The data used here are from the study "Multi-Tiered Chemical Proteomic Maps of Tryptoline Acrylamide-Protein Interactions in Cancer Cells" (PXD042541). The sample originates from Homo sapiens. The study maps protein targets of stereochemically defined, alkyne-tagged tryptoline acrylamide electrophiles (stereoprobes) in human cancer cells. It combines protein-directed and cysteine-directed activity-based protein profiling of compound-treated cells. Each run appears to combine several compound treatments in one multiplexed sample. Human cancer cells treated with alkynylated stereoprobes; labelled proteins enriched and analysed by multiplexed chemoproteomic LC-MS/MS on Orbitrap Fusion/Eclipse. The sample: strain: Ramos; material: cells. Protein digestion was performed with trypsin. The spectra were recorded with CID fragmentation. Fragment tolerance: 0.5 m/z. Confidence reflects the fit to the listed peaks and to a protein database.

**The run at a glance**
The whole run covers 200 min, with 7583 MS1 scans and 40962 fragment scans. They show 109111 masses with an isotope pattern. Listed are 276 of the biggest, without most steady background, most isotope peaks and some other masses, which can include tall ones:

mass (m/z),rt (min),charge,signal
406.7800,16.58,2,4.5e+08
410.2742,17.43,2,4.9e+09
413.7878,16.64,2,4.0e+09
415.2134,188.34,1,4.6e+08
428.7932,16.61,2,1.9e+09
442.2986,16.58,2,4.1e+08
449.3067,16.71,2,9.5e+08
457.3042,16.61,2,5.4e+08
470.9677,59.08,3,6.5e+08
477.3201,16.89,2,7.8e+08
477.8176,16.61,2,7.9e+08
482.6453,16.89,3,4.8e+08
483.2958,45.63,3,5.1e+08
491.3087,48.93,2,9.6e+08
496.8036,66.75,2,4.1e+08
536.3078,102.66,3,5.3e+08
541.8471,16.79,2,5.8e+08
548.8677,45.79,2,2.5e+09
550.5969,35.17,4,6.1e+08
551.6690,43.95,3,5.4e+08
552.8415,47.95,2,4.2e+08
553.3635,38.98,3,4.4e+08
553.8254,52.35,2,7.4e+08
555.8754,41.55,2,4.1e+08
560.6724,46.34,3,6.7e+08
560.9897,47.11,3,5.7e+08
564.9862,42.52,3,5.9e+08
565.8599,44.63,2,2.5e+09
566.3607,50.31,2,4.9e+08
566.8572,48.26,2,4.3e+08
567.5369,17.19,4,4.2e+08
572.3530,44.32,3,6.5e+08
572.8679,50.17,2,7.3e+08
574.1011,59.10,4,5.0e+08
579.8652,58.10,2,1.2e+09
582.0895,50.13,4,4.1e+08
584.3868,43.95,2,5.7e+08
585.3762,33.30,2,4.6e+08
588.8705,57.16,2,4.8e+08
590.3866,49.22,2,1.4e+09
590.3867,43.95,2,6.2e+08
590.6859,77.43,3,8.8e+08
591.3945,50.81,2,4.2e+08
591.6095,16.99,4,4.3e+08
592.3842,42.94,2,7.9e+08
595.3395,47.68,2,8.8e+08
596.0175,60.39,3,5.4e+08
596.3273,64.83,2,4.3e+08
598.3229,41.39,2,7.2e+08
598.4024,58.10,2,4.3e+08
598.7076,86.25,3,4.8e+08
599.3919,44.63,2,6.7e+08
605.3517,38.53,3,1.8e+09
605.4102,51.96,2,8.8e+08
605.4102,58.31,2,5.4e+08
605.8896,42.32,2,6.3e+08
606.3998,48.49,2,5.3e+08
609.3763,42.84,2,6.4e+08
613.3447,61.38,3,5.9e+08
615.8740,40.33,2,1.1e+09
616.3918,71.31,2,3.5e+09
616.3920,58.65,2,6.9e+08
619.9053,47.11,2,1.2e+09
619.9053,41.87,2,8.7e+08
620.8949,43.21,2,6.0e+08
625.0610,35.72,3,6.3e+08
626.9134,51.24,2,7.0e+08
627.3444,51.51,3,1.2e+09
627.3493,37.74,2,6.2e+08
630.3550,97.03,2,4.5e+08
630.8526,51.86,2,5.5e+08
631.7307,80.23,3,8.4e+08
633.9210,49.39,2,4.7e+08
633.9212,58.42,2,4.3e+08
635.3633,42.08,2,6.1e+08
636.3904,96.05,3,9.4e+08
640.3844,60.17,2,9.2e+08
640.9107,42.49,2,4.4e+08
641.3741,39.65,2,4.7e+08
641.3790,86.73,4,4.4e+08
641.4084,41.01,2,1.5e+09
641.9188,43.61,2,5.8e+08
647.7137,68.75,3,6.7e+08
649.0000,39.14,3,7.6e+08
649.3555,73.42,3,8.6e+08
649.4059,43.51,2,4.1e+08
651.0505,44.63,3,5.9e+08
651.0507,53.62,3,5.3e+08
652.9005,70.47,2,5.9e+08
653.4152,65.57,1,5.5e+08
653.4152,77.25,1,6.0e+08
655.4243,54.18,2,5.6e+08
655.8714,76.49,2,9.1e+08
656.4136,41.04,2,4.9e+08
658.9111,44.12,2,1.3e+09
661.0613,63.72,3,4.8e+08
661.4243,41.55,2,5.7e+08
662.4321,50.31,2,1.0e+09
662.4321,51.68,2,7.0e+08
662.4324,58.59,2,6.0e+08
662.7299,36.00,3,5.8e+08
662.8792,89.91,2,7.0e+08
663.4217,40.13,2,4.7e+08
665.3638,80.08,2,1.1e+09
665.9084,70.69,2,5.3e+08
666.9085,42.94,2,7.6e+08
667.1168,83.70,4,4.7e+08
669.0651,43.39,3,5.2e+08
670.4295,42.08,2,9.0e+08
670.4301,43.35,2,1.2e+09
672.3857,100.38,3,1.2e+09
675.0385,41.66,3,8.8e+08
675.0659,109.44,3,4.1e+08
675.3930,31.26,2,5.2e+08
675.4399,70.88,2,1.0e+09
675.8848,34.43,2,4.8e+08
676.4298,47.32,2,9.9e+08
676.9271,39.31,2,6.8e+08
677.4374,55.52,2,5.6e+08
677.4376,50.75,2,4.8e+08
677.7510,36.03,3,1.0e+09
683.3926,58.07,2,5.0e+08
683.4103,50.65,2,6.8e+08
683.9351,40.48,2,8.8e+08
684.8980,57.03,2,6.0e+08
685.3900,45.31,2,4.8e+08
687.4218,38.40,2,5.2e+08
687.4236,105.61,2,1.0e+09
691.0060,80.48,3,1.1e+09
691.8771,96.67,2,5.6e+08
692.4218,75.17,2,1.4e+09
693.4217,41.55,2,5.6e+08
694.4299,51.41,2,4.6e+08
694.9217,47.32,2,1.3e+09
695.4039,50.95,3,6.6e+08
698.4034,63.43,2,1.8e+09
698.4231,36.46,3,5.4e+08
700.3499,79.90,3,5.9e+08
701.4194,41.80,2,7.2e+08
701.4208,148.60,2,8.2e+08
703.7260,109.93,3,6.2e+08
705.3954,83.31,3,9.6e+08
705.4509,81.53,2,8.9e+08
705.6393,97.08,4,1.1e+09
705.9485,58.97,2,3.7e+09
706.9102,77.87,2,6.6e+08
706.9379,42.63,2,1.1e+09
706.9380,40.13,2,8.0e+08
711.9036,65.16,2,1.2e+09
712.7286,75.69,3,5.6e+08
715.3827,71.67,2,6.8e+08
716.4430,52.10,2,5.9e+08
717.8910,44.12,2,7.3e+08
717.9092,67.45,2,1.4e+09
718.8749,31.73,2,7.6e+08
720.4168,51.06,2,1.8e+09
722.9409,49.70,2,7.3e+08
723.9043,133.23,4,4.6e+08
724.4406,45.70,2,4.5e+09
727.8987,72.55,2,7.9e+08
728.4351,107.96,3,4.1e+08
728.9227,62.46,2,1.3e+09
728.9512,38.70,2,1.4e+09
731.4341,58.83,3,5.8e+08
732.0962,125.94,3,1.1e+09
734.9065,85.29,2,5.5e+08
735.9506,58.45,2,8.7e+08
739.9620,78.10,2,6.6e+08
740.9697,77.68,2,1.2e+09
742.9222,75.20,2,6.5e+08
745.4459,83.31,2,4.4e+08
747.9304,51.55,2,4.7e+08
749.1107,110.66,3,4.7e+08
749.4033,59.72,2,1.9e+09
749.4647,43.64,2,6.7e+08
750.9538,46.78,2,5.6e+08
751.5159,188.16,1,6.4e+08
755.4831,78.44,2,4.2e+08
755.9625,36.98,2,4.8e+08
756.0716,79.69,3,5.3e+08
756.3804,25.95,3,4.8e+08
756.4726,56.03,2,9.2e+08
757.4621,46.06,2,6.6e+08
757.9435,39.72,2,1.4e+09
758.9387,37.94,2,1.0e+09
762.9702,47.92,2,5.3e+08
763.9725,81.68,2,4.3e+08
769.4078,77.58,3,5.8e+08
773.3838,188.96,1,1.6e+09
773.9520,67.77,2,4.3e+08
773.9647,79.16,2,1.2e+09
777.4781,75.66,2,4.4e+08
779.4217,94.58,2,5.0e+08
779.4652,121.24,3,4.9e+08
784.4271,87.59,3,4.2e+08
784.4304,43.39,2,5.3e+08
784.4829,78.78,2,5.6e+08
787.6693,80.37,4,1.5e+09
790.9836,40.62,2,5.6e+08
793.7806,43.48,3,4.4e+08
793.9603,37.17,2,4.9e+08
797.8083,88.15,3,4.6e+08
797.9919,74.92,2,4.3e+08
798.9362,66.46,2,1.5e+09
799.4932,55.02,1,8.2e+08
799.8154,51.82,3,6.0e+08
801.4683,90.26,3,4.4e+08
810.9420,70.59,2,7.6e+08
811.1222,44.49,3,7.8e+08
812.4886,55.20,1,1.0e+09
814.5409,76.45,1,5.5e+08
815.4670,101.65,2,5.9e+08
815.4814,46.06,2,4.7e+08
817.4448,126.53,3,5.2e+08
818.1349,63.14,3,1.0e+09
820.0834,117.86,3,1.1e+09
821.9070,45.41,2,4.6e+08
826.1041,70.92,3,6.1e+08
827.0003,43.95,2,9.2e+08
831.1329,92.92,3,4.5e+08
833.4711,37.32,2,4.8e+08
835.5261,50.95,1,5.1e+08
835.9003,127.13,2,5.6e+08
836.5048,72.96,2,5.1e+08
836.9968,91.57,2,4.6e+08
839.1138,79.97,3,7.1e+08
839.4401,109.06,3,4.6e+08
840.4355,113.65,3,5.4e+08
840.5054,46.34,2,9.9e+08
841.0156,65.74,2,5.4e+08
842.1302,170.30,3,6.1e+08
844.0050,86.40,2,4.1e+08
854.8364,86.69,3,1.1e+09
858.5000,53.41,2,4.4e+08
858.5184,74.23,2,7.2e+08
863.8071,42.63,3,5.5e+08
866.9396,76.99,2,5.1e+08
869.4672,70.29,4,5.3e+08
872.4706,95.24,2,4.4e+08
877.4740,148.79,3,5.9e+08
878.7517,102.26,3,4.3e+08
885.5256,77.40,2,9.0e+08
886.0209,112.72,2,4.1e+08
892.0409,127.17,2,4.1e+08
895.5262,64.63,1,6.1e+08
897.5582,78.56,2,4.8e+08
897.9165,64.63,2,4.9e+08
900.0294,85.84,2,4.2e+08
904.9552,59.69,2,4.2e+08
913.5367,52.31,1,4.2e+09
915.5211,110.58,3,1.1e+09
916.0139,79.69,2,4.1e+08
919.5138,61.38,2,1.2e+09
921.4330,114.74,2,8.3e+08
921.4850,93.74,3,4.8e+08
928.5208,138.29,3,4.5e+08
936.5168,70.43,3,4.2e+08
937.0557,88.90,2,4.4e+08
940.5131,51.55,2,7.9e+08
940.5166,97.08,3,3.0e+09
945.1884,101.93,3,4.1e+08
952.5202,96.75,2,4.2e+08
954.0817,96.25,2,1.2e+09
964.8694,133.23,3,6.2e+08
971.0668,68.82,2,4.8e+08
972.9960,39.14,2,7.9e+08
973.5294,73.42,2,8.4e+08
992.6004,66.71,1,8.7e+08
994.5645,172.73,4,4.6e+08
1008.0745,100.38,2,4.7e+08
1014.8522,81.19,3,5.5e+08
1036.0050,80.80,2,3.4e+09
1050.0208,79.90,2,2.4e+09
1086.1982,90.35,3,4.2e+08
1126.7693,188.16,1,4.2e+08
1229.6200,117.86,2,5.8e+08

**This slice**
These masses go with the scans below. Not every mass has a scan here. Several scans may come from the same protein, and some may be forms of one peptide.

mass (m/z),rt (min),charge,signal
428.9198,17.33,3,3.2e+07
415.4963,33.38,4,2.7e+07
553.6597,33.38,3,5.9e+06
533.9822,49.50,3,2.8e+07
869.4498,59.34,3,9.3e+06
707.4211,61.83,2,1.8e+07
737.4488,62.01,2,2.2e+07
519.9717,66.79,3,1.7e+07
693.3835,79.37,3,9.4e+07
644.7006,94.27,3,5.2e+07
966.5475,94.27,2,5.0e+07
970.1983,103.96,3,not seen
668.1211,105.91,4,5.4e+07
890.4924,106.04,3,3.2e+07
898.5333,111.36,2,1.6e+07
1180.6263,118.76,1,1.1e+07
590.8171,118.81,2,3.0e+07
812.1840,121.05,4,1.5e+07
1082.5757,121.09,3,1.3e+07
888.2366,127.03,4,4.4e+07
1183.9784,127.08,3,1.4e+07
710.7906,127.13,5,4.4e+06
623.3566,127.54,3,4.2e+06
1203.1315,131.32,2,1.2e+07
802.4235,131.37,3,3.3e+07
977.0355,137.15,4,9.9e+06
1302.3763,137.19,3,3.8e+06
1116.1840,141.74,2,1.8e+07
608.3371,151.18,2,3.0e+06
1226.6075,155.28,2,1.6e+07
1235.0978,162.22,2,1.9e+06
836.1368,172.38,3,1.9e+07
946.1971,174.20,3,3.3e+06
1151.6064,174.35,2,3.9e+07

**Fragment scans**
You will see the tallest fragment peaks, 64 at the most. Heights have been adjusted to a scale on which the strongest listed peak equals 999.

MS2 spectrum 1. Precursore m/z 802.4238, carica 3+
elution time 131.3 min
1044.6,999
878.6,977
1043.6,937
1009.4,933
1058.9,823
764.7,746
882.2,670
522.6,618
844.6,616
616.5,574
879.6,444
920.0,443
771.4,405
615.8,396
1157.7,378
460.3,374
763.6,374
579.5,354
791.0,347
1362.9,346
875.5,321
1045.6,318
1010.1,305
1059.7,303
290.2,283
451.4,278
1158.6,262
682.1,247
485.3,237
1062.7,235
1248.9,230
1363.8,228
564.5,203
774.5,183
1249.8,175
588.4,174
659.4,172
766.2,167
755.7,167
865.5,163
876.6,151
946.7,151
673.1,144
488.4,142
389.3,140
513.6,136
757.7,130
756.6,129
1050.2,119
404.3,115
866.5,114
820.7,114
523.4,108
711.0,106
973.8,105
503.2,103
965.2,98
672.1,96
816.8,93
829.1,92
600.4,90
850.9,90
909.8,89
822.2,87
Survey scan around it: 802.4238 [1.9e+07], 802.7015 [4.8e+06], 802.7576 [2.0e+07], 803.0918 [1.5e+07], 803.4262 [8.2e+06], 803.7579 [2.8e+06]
Best match: [TMTpro]-VVIFDPSWNPATDAQAVDR [almost certain, 99%]
Source protein: DNA excision repair protein ERCC-6-like (ERCC6L, Q2NKX8)
Annotation:
- 290.2: y(2)
- 389.3: y(3)
- 404.3: b(1)
- 460.3: y(4)
- 488.4: b(6) 2+
- 522.6: y(10) 2+
- 579.5: y(11) 2+
- 588.4: y(5)
- 616.5: b(3)
- 659.4: y(6)
- 682.1: b(9) 2+
- 763.6: b(4)
- 764.7: y(14) 2+
- 766.2: b(11) 2+
- 774.5: y(7)
- 816.8: b(12) 2+
- 822.2: y(15) 2+
- 875.5: y(8)
- 876.6: y(8) iso1
- 878.6: b(5)
- 879.6: b(5) iso1
- 909.8: b(14) 2+
- 946.7: y(9)
- 973.8: b(15) 2+
- 1009.4: b(16) 2+
- 1043.6: y(10)
- 1058.9: b(17) 2+
- 1062.7: b(7)
- 1157.7: y(11)
- 1158.6: y(11) iso1
- 1248.9: b(8)
- 1249.8: b(8) iso1
- 1362.9: b(9)
- 1363.8: b(9) iso1

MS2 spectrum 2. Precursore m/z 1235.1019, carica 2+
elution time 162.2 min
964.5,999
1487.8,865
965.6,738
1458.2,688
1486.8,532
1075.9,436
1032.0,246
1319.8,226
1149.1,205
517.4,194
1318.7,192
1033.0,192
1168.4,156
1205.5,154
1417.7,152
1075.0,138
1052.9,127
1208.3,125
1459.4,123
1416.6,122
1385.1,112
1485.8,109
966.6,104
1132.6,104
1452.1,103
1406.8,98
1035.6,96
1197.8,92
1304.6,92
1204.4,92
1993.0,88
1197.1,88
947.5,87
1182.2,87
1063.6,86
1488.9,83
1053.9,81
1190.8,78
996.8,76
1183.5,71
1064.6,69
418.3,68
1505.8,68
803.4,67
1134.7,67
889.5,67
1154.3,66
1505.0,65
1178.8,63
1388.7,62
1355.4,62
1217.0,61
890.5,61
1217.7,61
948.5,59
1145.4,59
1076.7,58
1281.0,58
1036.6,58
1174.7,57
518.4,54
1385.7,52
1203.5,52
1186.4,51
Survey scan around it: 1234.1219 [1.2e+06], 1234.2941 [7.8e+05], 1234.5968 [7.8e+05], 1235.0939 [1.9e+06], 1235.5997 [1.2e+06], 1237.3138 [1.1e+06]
Best match: not identified

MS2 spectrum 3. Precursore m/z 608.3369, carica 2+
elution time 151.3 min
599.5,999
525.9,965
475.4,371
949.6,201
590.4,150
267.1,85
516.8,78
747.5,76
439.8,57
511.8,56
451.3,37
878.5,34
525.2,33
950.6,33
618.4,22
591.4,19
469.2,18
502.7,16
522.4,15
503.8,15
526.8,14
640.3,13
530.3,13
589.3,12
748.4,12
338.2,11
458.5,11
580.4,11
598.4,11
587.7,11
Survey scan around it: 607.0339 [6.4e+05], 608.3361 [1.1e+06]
Best match: [TMTpro]-SLLEMATF [almost certain, 99%]
Source protein: Enhancer of filamentation 1 (NEDD9, Q14511)
Annotation:
- 267.1: y(2)
- 338.2: y(3)
- 451.3: y(4)-H2O
- 590.4: a(3)
- 599.5: precursor-H2O 2+
- 618.4: b(3)
- 747.5: b(4)
- 748.4: b(4) iso1
- 878.5: b(5)
- 949.6: b(6)
- 950.6: b(6) iso1

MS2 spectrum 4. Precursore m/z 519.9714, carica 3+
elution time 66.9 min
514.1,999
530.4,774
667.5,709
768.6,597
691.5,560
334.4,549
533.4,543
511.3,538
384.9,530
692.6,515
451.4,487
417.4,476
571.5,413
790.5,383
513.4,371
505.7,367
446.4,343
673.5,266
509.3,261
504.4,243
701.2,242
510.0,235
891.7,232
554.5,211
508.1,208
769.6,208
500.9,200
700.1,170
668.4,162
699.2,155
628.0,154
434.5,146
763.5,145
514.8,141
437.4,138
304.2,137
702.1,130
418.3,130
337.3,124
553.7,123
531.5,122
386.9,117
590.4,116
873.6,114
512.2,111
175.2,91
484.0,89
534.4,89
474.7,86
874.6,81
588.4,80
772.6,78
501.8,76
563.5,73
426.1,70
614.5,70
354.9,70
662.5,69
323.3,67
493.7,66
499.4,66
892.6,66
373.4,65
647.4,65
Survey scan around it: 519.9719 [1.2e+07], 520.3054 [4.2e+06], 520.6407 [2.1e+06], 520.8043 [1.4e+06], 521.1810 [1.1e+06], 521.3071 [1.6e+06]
Best match: [TMTpro]-IDGTVTHLLER [almost certain, 99%]
Source protein: DNA excision repair protein ERCC-6-like (ERCC6L, Q2NKX8)
Annotation:
- 175.2: y(1)
- 304.2: y(2)
- 334.4: y(5) 2+
- 384.9: y(6) 2+
- 386.9: b(5)-H2O 2+
- 417.4: y(3)
- 434.5: y(7) 2+
- 437.4: b(6)-H2O 2+
- 446.4: b(6) 2+
- 504.4: y(9)-H2O 2+
- 513.4: y(9) 2+
- 514.1: precursor-H2O 3+
- 514.8: b(7) 2+
- 530.4: y(4)
- 531.5: y(4) iso1
- 533.4: b(2)
- 534.4: b(2) iso1
- 590.4: b(3)
- 628.0: b(9) 2+
- 667.5: y(5)
- 668.4: y(5) iso1
- 673.5: b(4)-H2O
- 691.5: b(4)
- 768.6: y(6)
- 769.6: y(6) iso1
- 772.6: b(5)-H2O
- 790.5: b(5)
- 873.6: b(6)-H2O
- 874.6: b(6)-H2O iso1
- 891.7: b(6)
- 892.6: b(6) iso1

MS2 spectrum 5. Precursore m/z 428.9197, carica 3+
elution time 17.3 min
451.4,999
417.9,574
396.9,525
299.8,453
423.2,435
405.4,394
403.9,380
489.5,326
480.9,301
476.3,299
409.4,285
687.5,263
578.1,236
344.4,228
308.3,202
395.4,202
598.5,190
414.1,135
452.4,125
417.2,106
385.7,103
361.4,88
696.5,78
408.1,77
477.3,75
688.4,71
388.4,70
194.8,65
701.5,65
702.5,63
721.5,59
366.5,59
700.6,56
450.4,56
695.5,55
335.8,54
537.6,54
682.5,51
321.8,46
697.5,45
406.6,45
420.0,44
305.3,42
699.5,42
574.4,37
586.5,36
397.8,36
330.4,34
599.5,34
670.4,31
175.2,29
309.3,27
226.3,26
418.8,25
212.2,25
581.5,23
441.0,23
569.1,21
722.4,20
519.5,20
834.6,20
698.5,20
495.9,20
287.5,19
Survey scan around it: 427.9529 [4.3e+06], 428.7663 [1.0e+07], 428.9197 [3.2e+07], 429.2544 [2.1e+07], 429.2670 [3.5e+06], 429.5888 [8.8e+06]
Best match: IGHPAPNFK[TMTpro] [highly likely, 95%]
Source protein: Peroxiredoxin-1 (PRDX1, Q06830)
Annotation:
- 226.3: y(1) 2+
- 299.8: y(2) 2+
- 308.3: b(3)
- 344.4: b(7) 2+
- 405.4: b(4) or y(4) 2+
- 417.9: b(8) 2+
- 423.2: precursor-H2O 3+
- 441.0: y(5) 2+
- 451.4: y(1)
- 452.4: y(1) iso1
- 476.3: b(5)
- 477.3: b(5) iso1
- 489.5: y(6) 2+
- 581.5: y(2)-NH3
- 586.5: y(8) 2+
- 598.5: y(2)
- 599.5: y(2) iso1
- 687.5: b(7)
- 688.4: b(7) iso1
- 695.5: y(3)-NH3
- 834.6: b(8)

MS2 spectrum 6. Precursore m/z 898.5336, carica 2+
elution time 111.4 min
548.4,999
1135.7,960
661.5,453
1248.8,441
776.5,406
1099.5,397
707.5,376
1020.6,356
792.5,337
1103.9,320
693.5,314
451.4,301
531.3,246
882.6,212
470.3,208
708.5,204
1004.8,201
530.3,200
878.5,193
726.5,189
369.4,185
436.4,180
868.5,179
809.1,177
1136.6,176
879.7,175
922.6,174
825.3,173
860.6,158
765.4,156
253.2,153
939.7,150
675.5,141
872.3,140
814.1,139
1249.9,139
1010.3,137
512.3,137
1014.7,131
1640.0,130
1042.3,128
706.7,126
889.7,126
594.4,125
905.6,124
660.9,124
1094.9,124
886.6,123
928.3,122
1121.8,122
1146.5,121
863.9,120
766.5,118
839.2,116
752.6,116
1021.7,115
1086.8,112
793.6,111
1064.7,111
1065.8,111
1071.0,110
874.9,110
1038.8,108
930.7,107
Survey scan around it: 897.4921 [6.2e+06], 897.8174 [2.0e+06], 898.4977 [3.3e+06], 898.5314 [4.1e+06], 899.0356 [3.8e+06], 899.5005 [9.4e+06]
Best match: [TMTpro]-MASVVIDDLPK[TMTpro] [almost certain, 99%]
Source protein: DNA excision repair protein ERCC-6-like (ERCC6L, Q2NKX8)
Annotation:
- 436.4: b(1)
- 451.4: y(1)
- 548.4: y(2)
- 594.4: b(3)
- 661.5: y(3)
- 675.5: b(4)-H2O
- 693.5: b(4)
- 776.5: y(4)
- 792.5: b(5)
- 793.6: b(5) iso1
- 889.7: precursor-H2O 2+
- 905.6: b(6)
- 1004.8: y(6)
- 1020.6: b(7)
- 1021.7: b(7) iso1
- 1103.9: y(7)
- 1135.7: b(8)
- 1136.6: b(8) iso1
- 1248.8: b(9)
- 1249.9: b(9) iso1

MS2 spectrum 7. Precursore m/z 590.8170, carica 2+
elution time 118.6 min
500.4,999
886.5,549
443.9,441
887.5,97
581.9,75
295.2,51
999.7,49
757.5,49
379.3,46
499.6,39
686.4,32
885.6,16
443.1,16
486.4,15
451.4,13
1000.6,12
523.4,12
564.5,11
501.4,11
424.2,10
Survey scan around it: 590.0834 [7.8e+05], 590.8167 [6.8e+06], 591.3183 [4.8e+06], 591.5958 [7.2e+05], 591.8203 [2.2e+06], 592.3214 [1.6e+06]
Best match: [TMTpro]-AFYAELY [almost certain, 99%]
Source protein: Proteasome activator complex subunit 2 (PSME2, Q9UL46)
Annotation:
- 295.2: y(2)
- 424.2: y(3)
- 523.4: b(2)
- 581.9: precursor-H2O 2+
- 686.4: b(3)
- 757.5: b(4)
- 886.5: b(5)
- 887.5: b(5) iso1
- 999.7: b(6)
- 1000.6: b(6) iso1

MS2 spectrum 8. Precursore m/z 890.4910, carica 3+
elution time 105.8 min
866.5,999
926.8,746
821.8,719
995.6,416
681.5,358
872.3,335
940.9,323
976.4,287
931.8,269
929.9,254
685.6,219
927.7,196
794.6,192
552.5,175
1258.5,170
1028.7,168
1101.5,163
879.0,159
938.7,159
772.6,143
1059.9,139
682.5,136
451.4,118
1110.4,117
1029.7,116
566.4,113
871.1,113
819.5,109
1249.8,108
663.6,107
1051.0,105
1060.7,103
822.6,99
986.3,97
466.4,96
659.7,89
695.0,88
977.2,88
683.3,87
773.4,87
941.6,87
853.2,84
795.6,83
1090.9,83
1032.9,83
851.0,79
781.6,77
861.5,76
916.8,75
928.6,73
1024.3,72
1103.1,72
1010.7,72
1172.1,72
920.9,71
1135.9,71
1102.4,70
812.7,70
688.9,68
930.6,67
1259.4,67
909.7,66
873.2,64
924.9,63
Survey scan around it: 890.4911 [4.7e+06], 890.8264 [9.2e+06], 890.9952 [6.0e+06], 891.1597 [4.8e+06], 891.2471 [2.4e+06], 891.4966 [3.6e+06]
Best match: LTLYDIAHTPGVAADLSHIETK[TMTpro] [almost certain, 99%]
Source protein: Malate dehydrogenase, mitochondrial (MDH2, P40926)
Annotation:
- 451.4: y(1)
- 466.4: y(5) 2+
- 552.5: y(2)
- 659.7: y(9) 2+
- 681.5: y(3)
- 682.5: y(3) iso1
- 688.9: y(17) 3+
- 695.0: y(10) 2+
- 781.6: y(19) 3+
- 794.6: y(4)
- 795.6: y(4) iso1
- 812.7: y(13)-H2O 2+
- 819.5: y(20) 3+
- 821.8: y(13) 2+
- 853.2: y(21) 3+
- 872.3: y(14) 2+
- 909.7: b(8)-H2O
- 931.8: y(5) or y(15)-H2O 2+
- 938.7: b(18) 2+
- 940.9: y(15) 2+
- 976.4: y(16) 2+
- 986.3: b(19)-H2O 2+
- 1028.7: b(9)
- 1029.7: b(9) iso1
- 1032.9: y(17) 2+
- 1059.9: b(20) 2+
- 1110.4: b(21) 2+

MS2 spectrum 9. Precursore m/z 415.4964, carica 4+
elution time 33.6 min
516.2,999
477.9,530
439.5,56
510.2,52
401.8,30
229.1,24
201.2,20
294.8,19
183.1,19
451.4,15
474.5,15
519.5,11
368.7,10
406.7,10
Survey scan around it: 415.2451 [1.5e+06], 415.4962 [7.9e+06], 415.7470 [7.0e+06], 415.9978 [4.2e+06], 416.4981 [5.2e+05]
Best match: LDDLVRPYVHK[TMTpro] [almost certain, 99%]
Source protein: Splicing factor 3B subunit 1 (SF3B1, O75533)
Annotation:
- 229.1: b(2)
- 401.8: y(7) 3+
- 439.5: y(8) 3+
- 477.9: y(9) 3+ or b(8)-H2O 2+
- 516.2: y(10) 3+

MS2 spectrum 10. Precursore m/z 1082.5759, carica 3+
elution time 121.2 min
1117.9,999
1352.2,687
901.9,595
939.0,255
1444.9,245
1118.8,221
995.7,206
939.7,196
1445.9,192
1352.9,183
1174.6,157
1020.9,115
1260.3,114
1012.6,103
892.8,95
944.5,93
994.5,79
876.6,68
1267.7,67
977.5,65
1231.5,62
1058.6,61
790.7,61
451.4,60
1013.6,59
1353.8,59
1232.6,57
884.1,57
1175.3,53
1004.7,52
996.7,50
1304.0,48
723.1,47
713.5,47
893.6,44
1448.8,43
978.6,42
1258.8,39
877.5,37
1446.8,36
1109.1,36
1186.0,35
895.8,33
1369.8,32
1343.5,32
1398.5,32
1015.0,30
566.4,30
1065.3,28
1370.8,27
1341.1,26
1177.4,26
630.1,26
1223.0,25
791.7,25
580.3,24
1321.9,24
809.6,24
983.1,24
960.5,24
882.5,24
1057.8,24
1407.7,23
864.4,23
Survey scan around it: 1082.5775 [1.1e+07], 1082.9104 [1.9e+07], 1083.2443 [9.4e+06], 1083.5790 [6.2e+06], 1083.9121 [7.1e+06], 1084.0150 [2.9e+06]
Best match: SVNDQPSGNLPFLK[TMTpro]PDDIQYFDK[TMTpro] [almost certain, 99%]
Source protein: Splicing factor 3B subunit 1 (SF3B1, O75533)
Annotation:
- 451.4: y(1)
- 566.4: y(2)
- 713.5: y(3)
- 876.6: y(4)
- 877.5: y(4) iso1
- 882.5: b(9)-NH3
- 892.8: b(14)-H2O 2+
- 901.9: b(14) 2+ or y(18) 3+
- 944.5: y(19) 3+
- 994.5: b(10)-H2O
- 995.7: y(11) 2+
- 1004.7: y(5)
- 1012.6: b(10)
- 1013.6: b(10) iso1
- 1020.9: y(21) 3+
- 1065.3: b(17) 2+
- 1117.9: y(13) 2+
- 1174.6: y(14) 2+
- 1231.5: y(15) 2+
- 1352.2: y(18) 2+
- 1369.8: b(13)
- 1370.8: b(13) iso1
- 1444.9: y(9)
- 1445.9: y(9) iso1

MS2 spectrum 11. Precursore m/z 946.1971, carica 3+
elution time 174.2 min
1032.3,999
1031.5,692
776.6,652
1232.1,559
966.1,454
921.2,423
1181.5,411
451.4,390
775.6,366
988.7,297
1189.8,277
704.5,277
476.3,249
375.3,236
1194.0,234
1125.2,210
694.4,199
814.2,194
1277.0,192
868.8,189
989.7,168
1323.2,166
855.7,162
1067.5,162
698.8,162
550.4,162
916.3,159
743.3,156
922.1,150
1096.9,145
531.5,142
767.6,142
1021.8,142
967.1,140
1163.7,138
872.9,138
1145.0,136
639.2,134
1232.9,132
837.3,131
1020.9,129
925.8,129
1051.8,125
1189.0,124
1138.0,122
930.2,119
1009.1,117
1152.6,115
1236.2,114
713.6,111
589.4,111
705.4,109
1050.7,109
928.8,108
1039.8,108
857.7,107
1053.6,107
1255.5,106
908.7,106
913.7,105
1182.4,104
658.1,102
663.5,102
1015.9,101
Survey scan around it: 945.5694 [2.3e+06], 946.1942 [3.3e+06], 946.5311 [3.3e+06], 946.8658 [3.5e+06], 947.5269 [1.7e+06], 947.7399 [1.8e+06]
Best match: [TMTpro]-IIYLN[Deamidated]QLLQEDSLNVADLTSLR [about even, 50%] / [TMTpro]-IIYLNQ[Deamidated]LLQEDSLNVADLTSLR [about even, 45%]
Same sequence; the site is what is uncertain.
Source protein: Proteasome activator complex subunit 2 (PSME2, Q9UL46)
Annotation for the leading candidate:
- 375.3: y(3)
- 476.3: y(4)
- 531.5: b(2)
- 589.4: y(5)
- 704.5: y(6)
- 705.4: y(6) iso1
- 775.6: y(7)
- 868.8: b(12) 2+
- 916.3: b(13)-H2O 2+
- 988.7: y(9)
- 989.7: y(9) iso1
- 1015.9: y(18) 2+
- 1031.5: b(15) 2+
- 1050.7: b(6)
- 1067.5: b(16) 2+
- 1163.7: b(7)
- 1181.5: b(18) 2+
- 1232.1: b(19) 2+
- 1277.0: b(8)

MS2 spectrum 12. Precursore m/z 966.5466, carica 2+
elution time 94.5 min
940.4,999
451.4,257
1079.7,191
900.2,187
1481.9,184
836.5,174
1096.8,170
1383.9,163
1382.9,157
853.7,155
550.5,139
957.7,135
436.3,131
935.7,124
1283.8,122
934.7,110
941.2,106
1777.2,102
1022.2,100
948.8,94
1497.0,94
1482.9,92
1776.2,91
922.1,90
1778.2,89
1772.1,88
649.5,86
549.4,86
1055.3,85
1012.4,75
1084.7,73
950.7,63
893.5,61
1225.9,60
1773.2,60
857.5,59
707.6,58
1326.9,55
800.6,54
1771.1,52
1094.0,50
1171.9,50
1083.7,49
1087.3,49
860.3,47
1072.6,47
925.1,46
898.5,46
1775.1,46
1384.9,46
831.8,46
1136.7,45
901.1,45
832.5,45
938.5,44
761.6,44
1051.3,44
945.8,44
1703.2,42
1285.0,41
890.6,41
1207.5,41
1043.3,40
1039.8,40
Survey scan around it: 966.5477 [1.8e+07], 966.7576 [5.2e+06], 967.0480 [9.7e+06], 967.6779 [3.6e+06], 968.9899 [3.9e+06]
Best match: [TMTpro]-MLGTEGGEGFVVK[TMTpro] [almost certain, 99%]
Source protein: Heterogeneous nuclear ribonucleoprotein H (HNRNPH1, P31943)
Annotation:
- 436.3: b(1)
- 451.4: y(1)
- 549.4: b(2)
- 550.5: y(2)
- 649.5: y(3)
- 707.6: b(4)
- 836.5: b(5)
- 853.7: y(5)
- 893.5: b(6)
- 950.7: b(7)
- 957.7: precursor-H2O 2+
- 1039.8: y(7)
- 1079.7: b(8)
- 1096.8: y(8)
- 1136.7: b(9)
- 1225.9: y(9)
- 1283.8: b(10)
- 1285.0: b(10) iso1
- 1326.9: y(10)
- 1382.9: b(11)
- 1383.9: y(11)
- 1384.9: y(11) iso1
- 1481.9: b(12)
- 1482.9: b(12) iso1
- 1497.0: y(12)

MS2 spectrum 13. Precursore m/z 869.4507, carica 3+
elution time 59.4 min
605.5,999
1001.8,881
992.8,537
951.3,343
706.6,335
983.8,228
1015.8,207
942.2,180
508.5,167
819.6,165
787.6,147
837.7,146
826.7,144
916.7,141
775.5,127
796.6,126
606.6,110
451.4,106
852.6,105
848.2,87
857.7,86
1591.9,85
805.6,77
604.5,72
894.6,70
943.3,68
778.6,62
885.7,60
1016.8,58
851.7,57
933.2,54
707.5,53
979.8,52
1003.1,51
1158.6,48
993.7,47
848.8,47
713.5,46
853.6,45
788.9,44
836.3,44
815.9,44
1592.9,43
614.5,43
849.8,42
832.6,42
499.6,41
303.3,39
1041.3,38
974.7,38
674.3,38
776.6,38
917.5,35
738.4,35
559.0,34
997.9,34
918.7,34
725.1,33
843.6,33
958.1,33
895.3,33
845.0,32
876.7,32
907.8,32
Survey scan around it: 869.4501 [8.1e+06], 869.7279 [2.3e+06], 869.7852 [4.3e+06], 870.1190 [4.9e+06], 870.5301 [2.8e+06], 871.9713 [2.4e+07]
Best match: SRWDETPASQMGGSTPVLTPGK[TMTpro] [almost certain, 99%]
Source protein: Splicing factor 3B subunit 1 (SF3B1, O75533)
Annotation:
- 451.4: y(1)
- 508.5: y(2)
- 559.0: y(8) 2+
- 605.5: y(3)
- 606.6: y(3) iso1
- 706.6: y(4)
- 707.5: y(4) iso1
- 725.1: y(12) 2+
- 775.5: b(6)
- 776.6: b(6) iso1
- 787.6: b(15)-H2O 2+
- 796.6: b(15) 2+
- 819.6: y(5)
- 832.6: y(14) 2+
- 845.0: b(16) 2+
- 894.6: b(17) 2+
- 916.7: y(16) 2+
- 942.2: b(18)-H2O 2+
- 951.3: b(18) 2+
- 958.1: y(17)-H2O 2+
- 992.8: b(19)-H2O 2+
- 1001.8: b(19) 2+
- 1015.8: y(7)
- 1016.8: y(7) iso1
- 1158.6: b(10)
- 1591.9: b(15)
- 1592.9: b(15) iso1

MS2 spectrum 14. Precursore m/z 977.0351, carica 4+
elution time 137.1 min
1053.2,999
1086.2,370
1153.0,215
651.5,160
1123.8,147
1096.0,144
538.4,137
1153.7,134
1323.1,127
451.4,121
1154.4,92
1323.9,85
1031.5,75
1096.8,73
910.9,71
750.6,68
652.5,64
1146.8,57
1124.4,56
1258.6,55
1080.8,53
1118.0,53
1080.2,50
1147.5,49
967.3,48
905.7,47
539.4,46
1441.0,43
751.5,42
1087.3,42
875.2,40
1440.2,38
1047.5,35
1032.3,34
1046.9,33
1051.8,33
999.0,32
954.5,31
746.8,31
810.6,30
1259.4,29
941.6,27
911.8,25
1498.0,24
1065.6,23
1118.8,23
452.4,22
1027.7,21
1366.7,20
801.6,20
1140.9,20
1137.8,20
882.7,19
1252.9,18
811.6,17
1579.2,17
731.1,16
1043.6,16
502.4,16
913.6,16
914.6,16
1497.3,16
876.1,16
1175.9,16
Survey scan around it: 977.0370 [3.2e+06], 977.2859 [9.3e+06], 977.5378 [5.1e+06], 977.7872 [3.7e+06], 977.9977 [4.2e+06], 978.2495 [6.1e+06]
Best match: [TMTpro]-ETLQEGPK[TMTpro]QEALQEDPLESFNYVLSK[TMTpro] [almost certain, 99%]
Source protein: DNA excision repair protein ERCC-6-like (ERCC6L, Q2NKX8)
Annotation:
- 451.4: y(1)
- 452.4: y(1) iso1
- 538.4: y(2)
- 539.4: y(2) iso1
- 651.5: y(3)
- 652.5: y(3) iso1
- 750.6: y(4)
- 751.5: y(4) iso1
- 810.6: b(9) 2+
- 875.2: b(10) 2+
- 905.7: b(5)
- 967.3: b(12) 2+
- 1027.7: y(6)
- 1096.0: b(14) 2+
- 1153.0: b(15) 2+
- 1323.1: b(18) 2+

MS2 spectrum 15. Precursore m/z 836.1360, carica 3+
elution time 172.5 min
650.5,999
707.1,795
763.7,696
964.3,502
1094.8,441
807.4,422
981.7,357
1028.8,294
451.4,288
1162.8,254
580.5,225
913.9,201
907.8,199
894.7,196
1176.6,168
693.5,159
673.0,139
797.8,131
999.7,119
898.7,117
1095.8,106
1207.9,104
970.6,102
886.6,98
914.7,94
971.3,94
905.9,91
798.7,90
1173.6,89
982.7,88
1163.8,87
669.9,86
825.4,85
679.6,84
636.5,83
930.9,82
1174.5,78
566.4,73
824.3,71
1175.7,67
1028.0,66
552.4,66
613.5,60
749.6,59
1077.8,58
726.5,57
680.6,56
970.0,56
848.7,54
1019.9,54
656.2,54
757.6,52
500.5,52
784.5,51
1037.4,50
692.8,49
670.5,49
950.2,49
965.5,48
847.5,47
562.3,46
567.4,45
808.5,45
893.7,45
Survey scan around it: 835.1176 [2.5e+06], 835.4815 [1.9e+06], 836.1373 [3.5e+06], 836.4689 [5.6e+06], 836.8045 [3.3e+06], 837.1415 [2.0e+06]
Compared with scan 7, the neutral mass is about 1325.77 Da heavier. The peaks in common include that scan's b(4), b(5) and b(6).
Best match: [TMTpro]-AFYAELYHIISSNLEK[TMTpro] [almost certain, 99%]
Source protein: Proteasome activator complex subunit 2 (PSME2, Q9UL46)
Annotation:
- 451.4: y(1)
- 580.5: y(2)
- 650.5: b(8) 2+
- 673.0: y(9) 2+
- 693.5: y(3)
- 707.1: b(9) 2+
- 757.6: b(4)
- 763.7: b(10) 2+
- 807.4: b(11) 2+ or y(4)
- 886.6: b(5)
- 894.7: y(5)
- 898.7: b(13)-H2O 2+
- 907.8: b(13) 2+
- 964.3: b(14) 2+
- 981.7: y(6)
- 982.7: y(6) iso1
- 999.7: b(6)
- 1028.8: b(15) 2+
- 1077.8: y(7)-NH3
- 1094.8: y(7)
- 1095.8: y(7) iso1
- 1162.8: b(7)
- 1163.8: b(7) iso1
- 1207.9: y(8)

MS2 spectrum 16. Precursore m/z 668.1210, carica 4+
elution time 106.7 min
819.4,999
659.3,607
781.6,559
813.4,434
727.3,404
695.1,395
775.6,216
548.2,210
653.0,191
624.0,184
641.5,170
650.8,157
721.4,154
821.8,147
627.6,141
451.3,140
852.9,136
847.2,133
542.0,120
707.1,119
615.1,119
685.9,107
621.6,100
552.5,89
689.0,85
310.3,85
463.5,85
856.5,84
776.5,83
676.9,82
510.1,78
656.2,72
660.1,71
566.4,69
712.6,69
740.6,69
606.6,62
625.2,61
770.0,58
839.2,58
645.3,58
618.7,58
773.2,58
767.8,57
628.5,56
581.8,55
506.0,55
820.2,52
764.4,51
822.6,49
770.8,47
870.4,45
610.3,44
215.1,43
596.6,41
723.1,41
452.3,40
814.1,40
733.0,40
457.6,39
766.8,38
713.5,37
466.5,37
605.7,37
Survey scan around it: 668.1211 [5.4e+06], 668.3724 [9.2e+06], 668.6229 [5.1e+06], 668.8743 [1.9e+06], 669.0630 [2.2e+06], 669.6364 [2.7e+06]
Same neutral mass as scan 8, in a different charge state. Shared peaks include that scan's y(2), y(9) 2+, y(10) 2+, y(13) 2+, y(17) 3+, y(19) 3+, y(20) 3+ and y(21) 3+.
Best match: LTLYDIAHTPGVAADLSHIETK[TMTpro] [almost certain, 99%]
Source protein: Malate dehydrogenase, mitochondrial (MDH2, P40926)
Annotation:
- 215.1: b(2)
- 310.3: b(3)-H2O
- 451.3: y(1)
- 452.3: y(1) iso1
- 548.2: y(13) 3+
- 552.5: y(2)
- 624.0: y(8) 2+
- 627.6: y(15) 3+
- 641.5: b(12) 2+
- 659.3: y(9) 2+
- 676.9: b(13) 2+
- 689.0: y(17) 3+
- 695.1: y(10) 2+
- 707.1: b(20) 3+
- 712.6: b(14) 2+
- 727.3: y(18) 3+
- 770.0: b(15) 2+
- 773.2: y(12) 2+
- 781.6: y(19) 3+
- 819.4: y(20) 3+
- 821.8: y(13) 2+
- 852.9: y(21) 3+

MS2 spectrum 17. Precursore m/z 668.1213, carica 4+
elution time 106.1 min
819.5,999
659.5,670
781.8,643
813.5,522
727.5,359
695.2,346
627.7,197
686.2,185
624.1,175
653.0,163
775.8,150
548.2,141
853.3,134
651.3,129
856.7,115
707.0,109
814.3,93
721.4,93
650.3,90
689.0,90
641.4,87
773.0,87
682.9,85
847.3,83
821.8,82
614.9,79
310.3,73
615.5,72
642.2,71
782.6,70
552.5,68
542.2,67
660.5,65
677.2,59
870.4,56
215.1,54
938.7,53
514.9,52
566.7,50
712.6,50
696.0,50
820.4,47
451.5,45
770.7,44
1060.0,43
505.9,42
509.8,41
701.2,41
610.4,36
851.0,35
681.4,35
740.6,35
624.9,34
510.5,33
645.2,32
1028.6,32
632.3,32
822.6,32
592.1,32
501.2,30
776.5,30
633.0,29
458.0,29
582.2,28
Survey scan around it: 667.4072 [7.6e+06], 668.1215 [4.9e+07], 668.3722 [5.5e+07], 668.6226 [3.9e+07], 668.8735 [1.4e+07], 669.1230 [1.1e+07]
Same precursor as scan 16. Recurring here: that scan's y(12) 2+, y(13) 2+, y(13) 3+, y(15) 3+, y(17) 3+, y(18) 3+, y(19) 3+ and y(20) 3+.
Best match: LTLYDIAHTPGVAADLSHIETK[TMTpro] [almost certain, 99%]
Source protein: Malate dehydrogenase, mitochondrial (MDH2, P40926)
Annotation:
- 215.1: b(2)
- 310.3: b(3)-H2O
- 451.5: y(1)
- 548.2: y(13) 3+
- 552.5: y(2)
- 624.1: y(8) 2+
- 627.7: y(15) 3+
- 641.4: b(12) 2+
- 651.3: y(16) 3+
- 659.5: y(9) 2+
- 681.4: y(3)
- 689.0: y(17) 3+
- 695.2: y(10) 2+
- 707.0: b(20) 3+
- 712.6: b(14) 2+
- 727.5: y(18) 3+
- 773.0: y(12) 2+
- 776.5: y(4)-H2O
- 781.8: y(19) 3+
- 819.5: y(20) 3+
- 821.8: y(13) 2+
- 938.7: b(18) 2+
- 1028.6: b(9)

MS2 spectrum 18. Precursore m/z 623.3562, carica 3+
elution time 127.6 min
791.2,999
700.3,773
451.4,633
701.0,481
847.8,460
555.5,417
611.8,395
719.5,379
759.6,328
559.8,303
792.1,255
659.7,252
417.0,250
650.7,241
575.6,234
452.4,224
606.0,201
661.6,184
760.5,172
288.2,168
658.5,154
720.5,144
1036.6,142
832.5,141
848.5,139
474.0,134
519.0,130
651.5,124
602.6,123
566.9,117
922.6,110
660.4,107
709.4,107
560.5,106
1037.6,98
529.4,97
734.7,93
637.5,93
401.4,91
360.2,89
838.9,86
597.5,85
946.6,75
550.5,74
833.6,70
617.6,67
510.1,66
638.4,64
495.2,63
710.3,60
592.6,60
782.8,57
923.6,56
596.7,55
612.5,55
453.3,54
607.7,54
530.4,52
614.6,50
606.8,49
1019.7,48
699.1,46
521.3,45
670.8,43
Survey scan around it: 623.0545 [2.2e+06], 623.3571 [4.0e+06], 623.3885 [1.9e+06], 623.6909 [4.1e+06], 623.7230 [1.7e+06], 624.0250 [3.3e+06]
Best match: [TMTpro]-ESVVINYTEQLLR [almost certain, 99%]
Source protein: Mitogen-activated protein kinase kinase kinase 1 (MAP3K1, Q13233)
Annotation:
- 288.2: y(2)
- 401.4: y(3)
- 474.0: b(6) 2+
- 519.0: y(8) 2+
- 521.3: b(2)
- 529.4: y(4)
- 555.5: b(7) 2+
- 575.6: y(9) 2+
- 606.0: b(8) 2+
- 658.5: y(5)
- 661.6: b(9)-H2O 2+
- 719.5: b(4)
- 720.5: b(4) iso1
- 734.7: b(10) 2+
- 759.6: y(6)
- 760.5: y(6) iso1
- 791.2: b(11) 2+
- 832.5: b(5)
- 833.6: b(5) iso1
- 847.8: b(12) 2+
- 922.6: y(7)
- 923.6: y(7) iso1
- 946.6: b(6)
- 1036.6: y(8)
- 1037.6: y(8) iso1

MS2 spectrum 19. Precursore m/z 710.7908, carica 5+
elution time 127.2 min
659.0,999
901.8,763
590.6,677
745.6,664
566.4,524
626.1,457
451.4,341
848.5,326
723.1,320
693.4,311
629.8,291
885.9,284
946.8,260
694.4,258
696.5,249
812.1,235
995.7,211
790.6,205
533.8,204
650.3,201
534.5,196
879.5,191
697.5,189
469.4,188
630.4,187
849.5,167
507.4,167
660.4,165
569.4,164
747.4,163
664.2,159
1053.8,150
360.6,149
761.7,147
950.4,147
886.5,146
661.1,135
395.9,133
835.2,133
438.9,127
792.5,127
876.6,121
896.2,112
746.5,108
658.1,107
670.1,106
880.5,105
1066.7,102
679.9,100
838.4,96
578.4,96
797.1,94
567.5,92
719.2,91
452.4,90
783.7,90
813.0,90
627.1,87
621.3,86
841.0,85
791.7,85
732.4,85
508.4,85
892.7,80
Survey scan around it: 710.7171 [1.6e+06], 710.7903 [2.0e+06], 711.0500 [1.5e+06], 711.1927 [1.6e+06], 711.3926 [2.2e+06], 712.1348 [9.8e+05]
Against scan 10, the neutral mass is about 304.21 Da heavier. Recurring here: that scan's y(1), y(2), y(4) and y(11) 2+.
Best match: [TMTpro]-SVNDQPSGNLPFLK[TMTpro]PDDIQYFDK[TMTpro] [highly likely, 90%]
Source protein: Splicing factor 3B subunit 1 (SF3B1, O75533)
Annotation:
- 451.4: y(1)
- 452.4: y(1) iso1
- 566.4: y(2)
- 567.5: y(2) iso1
- 659.0: b(10) 2+
- 723.1: y(9) 2+
- 745.6: y(13) 3+
- 848.5: b(5)
- 849.5: b(5) iso1
- 876.6: y(4)
- 901.8: y(18) 3+
- 995.7: y(11) 2+
- 1053.8: b(14) 2+ or y(22) 3+

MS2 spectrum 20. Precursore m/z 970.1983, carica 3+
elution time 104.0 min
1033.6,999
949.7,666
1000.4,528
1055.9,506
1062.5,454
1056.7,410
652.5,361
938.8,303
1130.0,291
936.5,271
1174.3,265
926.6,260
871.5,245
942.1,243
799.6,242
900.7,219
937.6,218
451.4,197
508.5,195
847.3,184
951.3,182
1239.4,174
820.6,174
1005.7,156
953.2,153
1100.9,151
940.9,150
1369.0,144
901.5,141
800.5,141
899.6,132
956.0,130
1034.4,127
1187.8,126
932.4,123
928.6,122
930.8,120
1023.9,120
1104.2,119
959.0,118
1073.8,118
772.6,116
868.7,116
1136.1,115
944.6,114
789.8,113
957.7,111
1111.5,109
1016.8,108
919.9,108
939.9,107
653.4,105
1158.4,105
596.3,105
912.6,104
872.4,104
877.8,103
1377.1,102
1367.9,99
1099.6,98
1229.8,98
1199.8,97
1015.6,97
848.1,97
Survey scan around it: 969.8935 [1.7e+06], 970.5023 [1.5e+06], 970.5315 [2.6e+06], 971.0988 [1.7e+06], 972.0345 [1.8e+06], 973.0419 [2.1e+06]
Best match: [TMTpro]-QPQIEPEQIGNTASAQLFGSGK[TMTpro] [highly likely, 90%]
Source protein: Transcription factor HIVEP2 (HIVEP2, P31629)
Annotation:
- 451.4: y(1)
- 508.5: y(2)
- 652.5: y(4)
- 653.4: y(4) iso1
- 799.6: y(5)
- 800.5: y(5) iso1
- 820.6: b(12) 2+
- 899.6: b(14) 2+
- 900.7: b(5)
- 901.5: b(5) iso1
- 912.6: y(6)
- 1055.9: b(17) 2+
- 1229.8: b(21) 2+ or y(21)-H2O 2+
- 1367.9: b(9)

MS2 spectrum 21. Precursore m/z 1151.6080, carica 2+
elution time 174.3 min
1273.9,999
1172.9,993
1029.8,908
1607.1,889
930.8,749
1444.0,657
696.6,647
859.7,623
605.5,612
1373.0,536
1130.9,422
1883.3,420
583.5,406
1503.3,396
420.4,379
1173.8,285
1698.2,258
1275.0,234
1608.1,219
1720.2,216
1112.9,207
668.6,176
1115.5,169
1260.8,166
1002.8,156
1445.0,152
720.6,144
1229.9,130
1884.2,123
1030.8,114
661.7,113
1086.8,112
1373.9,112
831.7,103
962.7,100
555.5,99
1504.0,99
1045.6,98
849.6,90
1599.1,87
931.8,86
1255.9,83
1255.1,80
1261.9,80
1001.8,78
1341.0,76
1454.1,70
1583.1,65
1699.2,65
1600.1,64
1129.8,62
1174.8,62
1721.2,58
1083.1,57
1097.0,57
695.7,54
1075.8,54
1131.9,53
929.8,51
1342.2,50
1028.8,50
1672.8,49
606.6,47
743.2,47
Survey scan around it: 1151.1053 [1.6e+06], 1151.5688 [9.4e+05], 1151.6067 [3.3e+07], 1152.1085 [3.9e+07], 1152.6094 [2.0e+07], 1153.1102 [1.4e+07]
Best match: [TMTpro]-DYIYAVTPLLEDALMDR [almost certain, 99%]
Source protein: Splicing factor 3B subunit 1 (SF3B1, O75533)
Annotation:
- 420.4: b(1)
- 555.5: a(2)
- 583.5: b(2)
- 605.5: y(5)
- 606.6: y(5) iso1
- 668.6: a(3)
- 696.6: b(3)
- 720.6: y(6)
- 831.7: a(4) or y(7)-H2O
- 849.6: y(7)
- 859.7: b(4)
- 930.8: b(5)
- 931.8: b(5) iso1
- 962.7: y(8)
- 1001.8: a(6)
- 1029.8: b(6)
- 1030.8: b(6) iso1
- 1075.8: y(9)
- 1112.9: b(7)-H2O
- 1130.9: b(7)
- 1131.9: b(7) iso1
- 1172.9: y(10)
- 1173.8: y(10) iso1
- 1255.9: y(11)-H2O
- 1273.9: y(11)
- 1275.0: y(11) iso1
- 1341.0: b(9)
- 1342.2: b(9) iso1
- 1373.0: y(12)
- 1373.9: y(12) iso1
- 1444.0: y(13)
- 1445.0: y(13) iso1
- 1454.1: b(10)
- 1583.1: b(11)
- 1607.1: y(14)
- 1608.1: y(14) iso1
- 1698.2: b(12)
- 1699.2: b(12) iso1
- 1720.2: y(15)
- 1721.2: y(15) iso1
- 1883.3: y(16)
- 1884.2: y(16) iso1

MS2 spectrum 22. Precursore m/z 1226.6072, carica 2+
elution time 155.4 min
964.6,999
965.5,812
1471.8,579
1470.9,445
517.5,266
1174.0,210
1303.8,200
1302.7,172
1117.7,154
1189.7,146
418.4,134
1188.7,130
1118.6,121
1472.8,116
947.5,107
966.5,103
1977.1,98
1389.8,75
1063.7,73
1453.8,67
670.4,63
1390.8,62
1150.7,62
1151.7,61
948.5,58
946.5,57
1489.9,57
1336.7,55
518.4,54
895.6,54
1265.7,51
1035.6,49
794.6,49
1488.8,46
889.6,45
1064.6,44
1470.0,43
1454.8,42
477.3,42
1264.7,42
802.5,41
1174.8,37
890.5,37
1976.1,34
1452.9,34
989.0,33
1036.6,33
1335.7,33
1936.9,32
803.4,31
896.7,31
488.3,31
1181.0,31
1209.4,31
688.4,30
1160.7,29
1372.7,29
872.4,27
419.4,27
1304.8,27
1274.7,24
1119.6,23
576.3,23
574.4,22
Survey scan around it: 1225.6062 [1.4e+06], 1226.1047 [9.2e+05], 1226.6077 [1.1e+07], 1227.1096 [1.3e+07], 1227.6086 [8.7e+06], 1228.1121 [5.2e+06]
Best match: not identified

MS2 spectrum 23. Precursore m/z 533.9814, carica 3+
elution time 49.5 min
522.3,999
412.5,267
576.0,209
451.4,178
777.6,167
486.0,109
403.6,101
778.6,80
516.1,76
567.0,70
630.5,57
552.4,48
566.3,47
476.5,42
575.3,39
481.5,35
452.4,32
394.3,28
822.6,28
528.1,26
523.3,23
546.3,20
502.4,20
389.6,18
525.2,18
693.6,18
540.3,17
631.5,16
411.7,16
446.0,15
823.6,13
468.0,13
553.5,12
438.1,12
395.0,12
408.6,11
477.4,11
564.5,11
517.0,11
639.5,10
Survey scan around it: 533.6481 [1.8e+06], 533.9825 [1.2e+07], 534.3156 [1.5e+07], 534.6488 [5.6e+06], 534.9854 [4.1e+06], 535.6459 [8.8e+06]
Best match: [TMTpro]-EPVFPSSTK[TMTpro] [almost certain, 98%]
Source protein: DNA excision repair protein ERCC-6-like (ERCC6L, Q2NKX8)
Annotation:
- 403.6: y(5)-H2O 2+
- 412.5: y(5) 2+
- 451.4: y(1)
- 452.4: y(1) iso1
- 481.5: b(6) 2+
- 486.0: y(6) 2+
- 528.1: precursor-H2O 3+
- 552.4: y(2)
- 553.5: y(2) iso1
- 566.3: b(8)-H2O 2+
- 630.5: b(3)
- 631.5: b(3) iso1
- 777.6: b(4)
- 778.6: b(4) iso1

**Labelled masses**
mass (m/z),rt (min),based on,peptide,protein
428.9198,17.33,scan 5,IGHPAPNFK[TMTpro],PRDX1
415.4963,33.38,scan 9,LDDLVRPYVHK[TMTpro],SF3B1
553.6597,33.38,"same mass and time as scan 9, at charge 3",LDDLVRPYVHK[TMTpro],SF3B1
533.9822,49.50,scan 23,[TMTpro]-EPVFPSSTK[TMTpro],ERCC6L
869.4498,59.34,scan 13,SRWDETPASQMGGSTPVLTPGK[TMTpro],SF3B1
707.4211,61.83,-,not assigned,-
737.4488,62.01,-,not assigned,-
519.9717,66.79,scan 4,[TMTpro]-IDGTVTHLLER,ERCC6L
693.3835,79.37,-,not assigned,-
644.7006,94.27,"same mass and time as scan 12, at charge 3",[TMTpro]-MLGTEGGEGFVVK[TMTpro],HNRNPH1
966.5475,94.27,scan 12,[TMTpro]-MLGTEGGEGFVVK[TMTpro],HNRNPH1
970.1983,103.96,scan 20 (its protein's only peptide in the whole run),[TMTpro]-QPQIEPEQIGNTASAQLFGSGK[TMTpro],HIVEP2 (rests on one peptide)
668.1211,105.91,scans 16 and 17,LTLYDIAHTPGVAADLSHIETK[TMTpro],MDH2
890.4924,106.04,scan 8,LTLYDIAHTPGVAADLSHIETK[TMTpro],MDH2
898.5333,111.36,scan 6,[TMTpro]-MASVVIDDLPK[TMTpro],ERCC6L
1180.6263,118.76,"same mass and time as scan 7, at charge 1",[TMTpro]-AFYAELY,PSME2
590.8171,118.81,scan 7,[TMTpro]-AFYAELY,PSME2
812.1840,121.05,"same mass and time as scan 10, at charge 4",SVNDQPSGNLPFLK[TMTpro]PDDIQYFDK[TMTpro],SF3B1
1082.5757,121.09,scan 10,SVNDQPSGNLPFLK[TMTpro]PDDIQYFDK[TMTpro],SF3B1
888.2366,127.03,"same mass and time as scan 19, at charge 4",[TMTpro]-SVNDQPSGNLPFLK[TMTpro]PDDIQYFDK[TMTpro],SF3B1
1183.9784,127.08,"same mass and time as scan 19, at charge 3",[TMTpro]-SVNDQPSGNLPFLK[TMTpro]PDDIQYFDK[TMTpro],SF3B1
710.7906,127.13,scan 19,[TMTpro]-SVNDQPSGNLPFLK[TMTpro]PDDIQYFDK[TMTpro],SF3B1
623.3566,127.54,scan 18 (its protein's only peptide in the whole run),[TMTpro]-ESVVINYTEQLLR,MAP3K1 (rests on one peptide)
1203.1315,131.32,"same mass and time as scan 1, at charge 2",[TMTpro]-VVIFDPSWNPATDAQAVDR,ERCC6L
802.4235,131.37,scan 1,[TMTpro]-VVIFDPSWNPATDAQAVDR,ERCC6L
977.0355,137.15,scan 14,[TMTpro]-ETLQEGPK[TMTpro]QEALQEDPLESFNYVLSK[TMTpro],ERCC6L
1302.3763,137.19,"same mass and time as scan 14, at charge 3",[TMTpro]-ETLQEGPK[TMTpro]QEALQEDPLESFNYVLSK[TMTpro],ERCC6L
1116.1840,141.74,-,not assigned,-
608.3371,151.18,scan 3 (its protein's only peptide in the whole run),[TMTpro]-SLLEMATF,NEDD9 (rests on one peptide)
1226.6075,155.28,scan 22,not assigned,-
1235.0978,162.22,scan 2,not assigned,-
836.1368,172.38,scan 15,[TMTpro]-AFYAELYHIISSNLEK[TMTpro],PSME2
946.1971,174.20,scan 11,[TMTpro]-IIYLN[Deamidated]QLLQEDSLNVADLTSLR (site uncertain),PSME2
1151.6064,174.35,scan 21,[TMTpro]-DYIYAVTPLLEDALMDR,SF3B1

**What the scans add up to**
- Scans 1, 4, 6, 14 and 23: 5 peptides of DNA excision repair protein ERCC-6-like (ERCC6L, Q2NKX8). These scans cover residues 506-516, 551-569, 733-741, 772-782 and 846-871 of its 1250 residues.
- Scans 7, 11 and 15: 3 peptides of Proteasome activator complex subunit 2 (PSME2, Q9UL46). These scans cover residues 40-61 and 211-226 of its 239 residues.
- Scans 9, 10, 13, 19 and 21: 4 peptides of Splicing factor 3B subunit 1 (SF3B1, O75533). These scans cover residues 336-357, 455-477, 563-573 and 1164-1180 of its 1304 residues.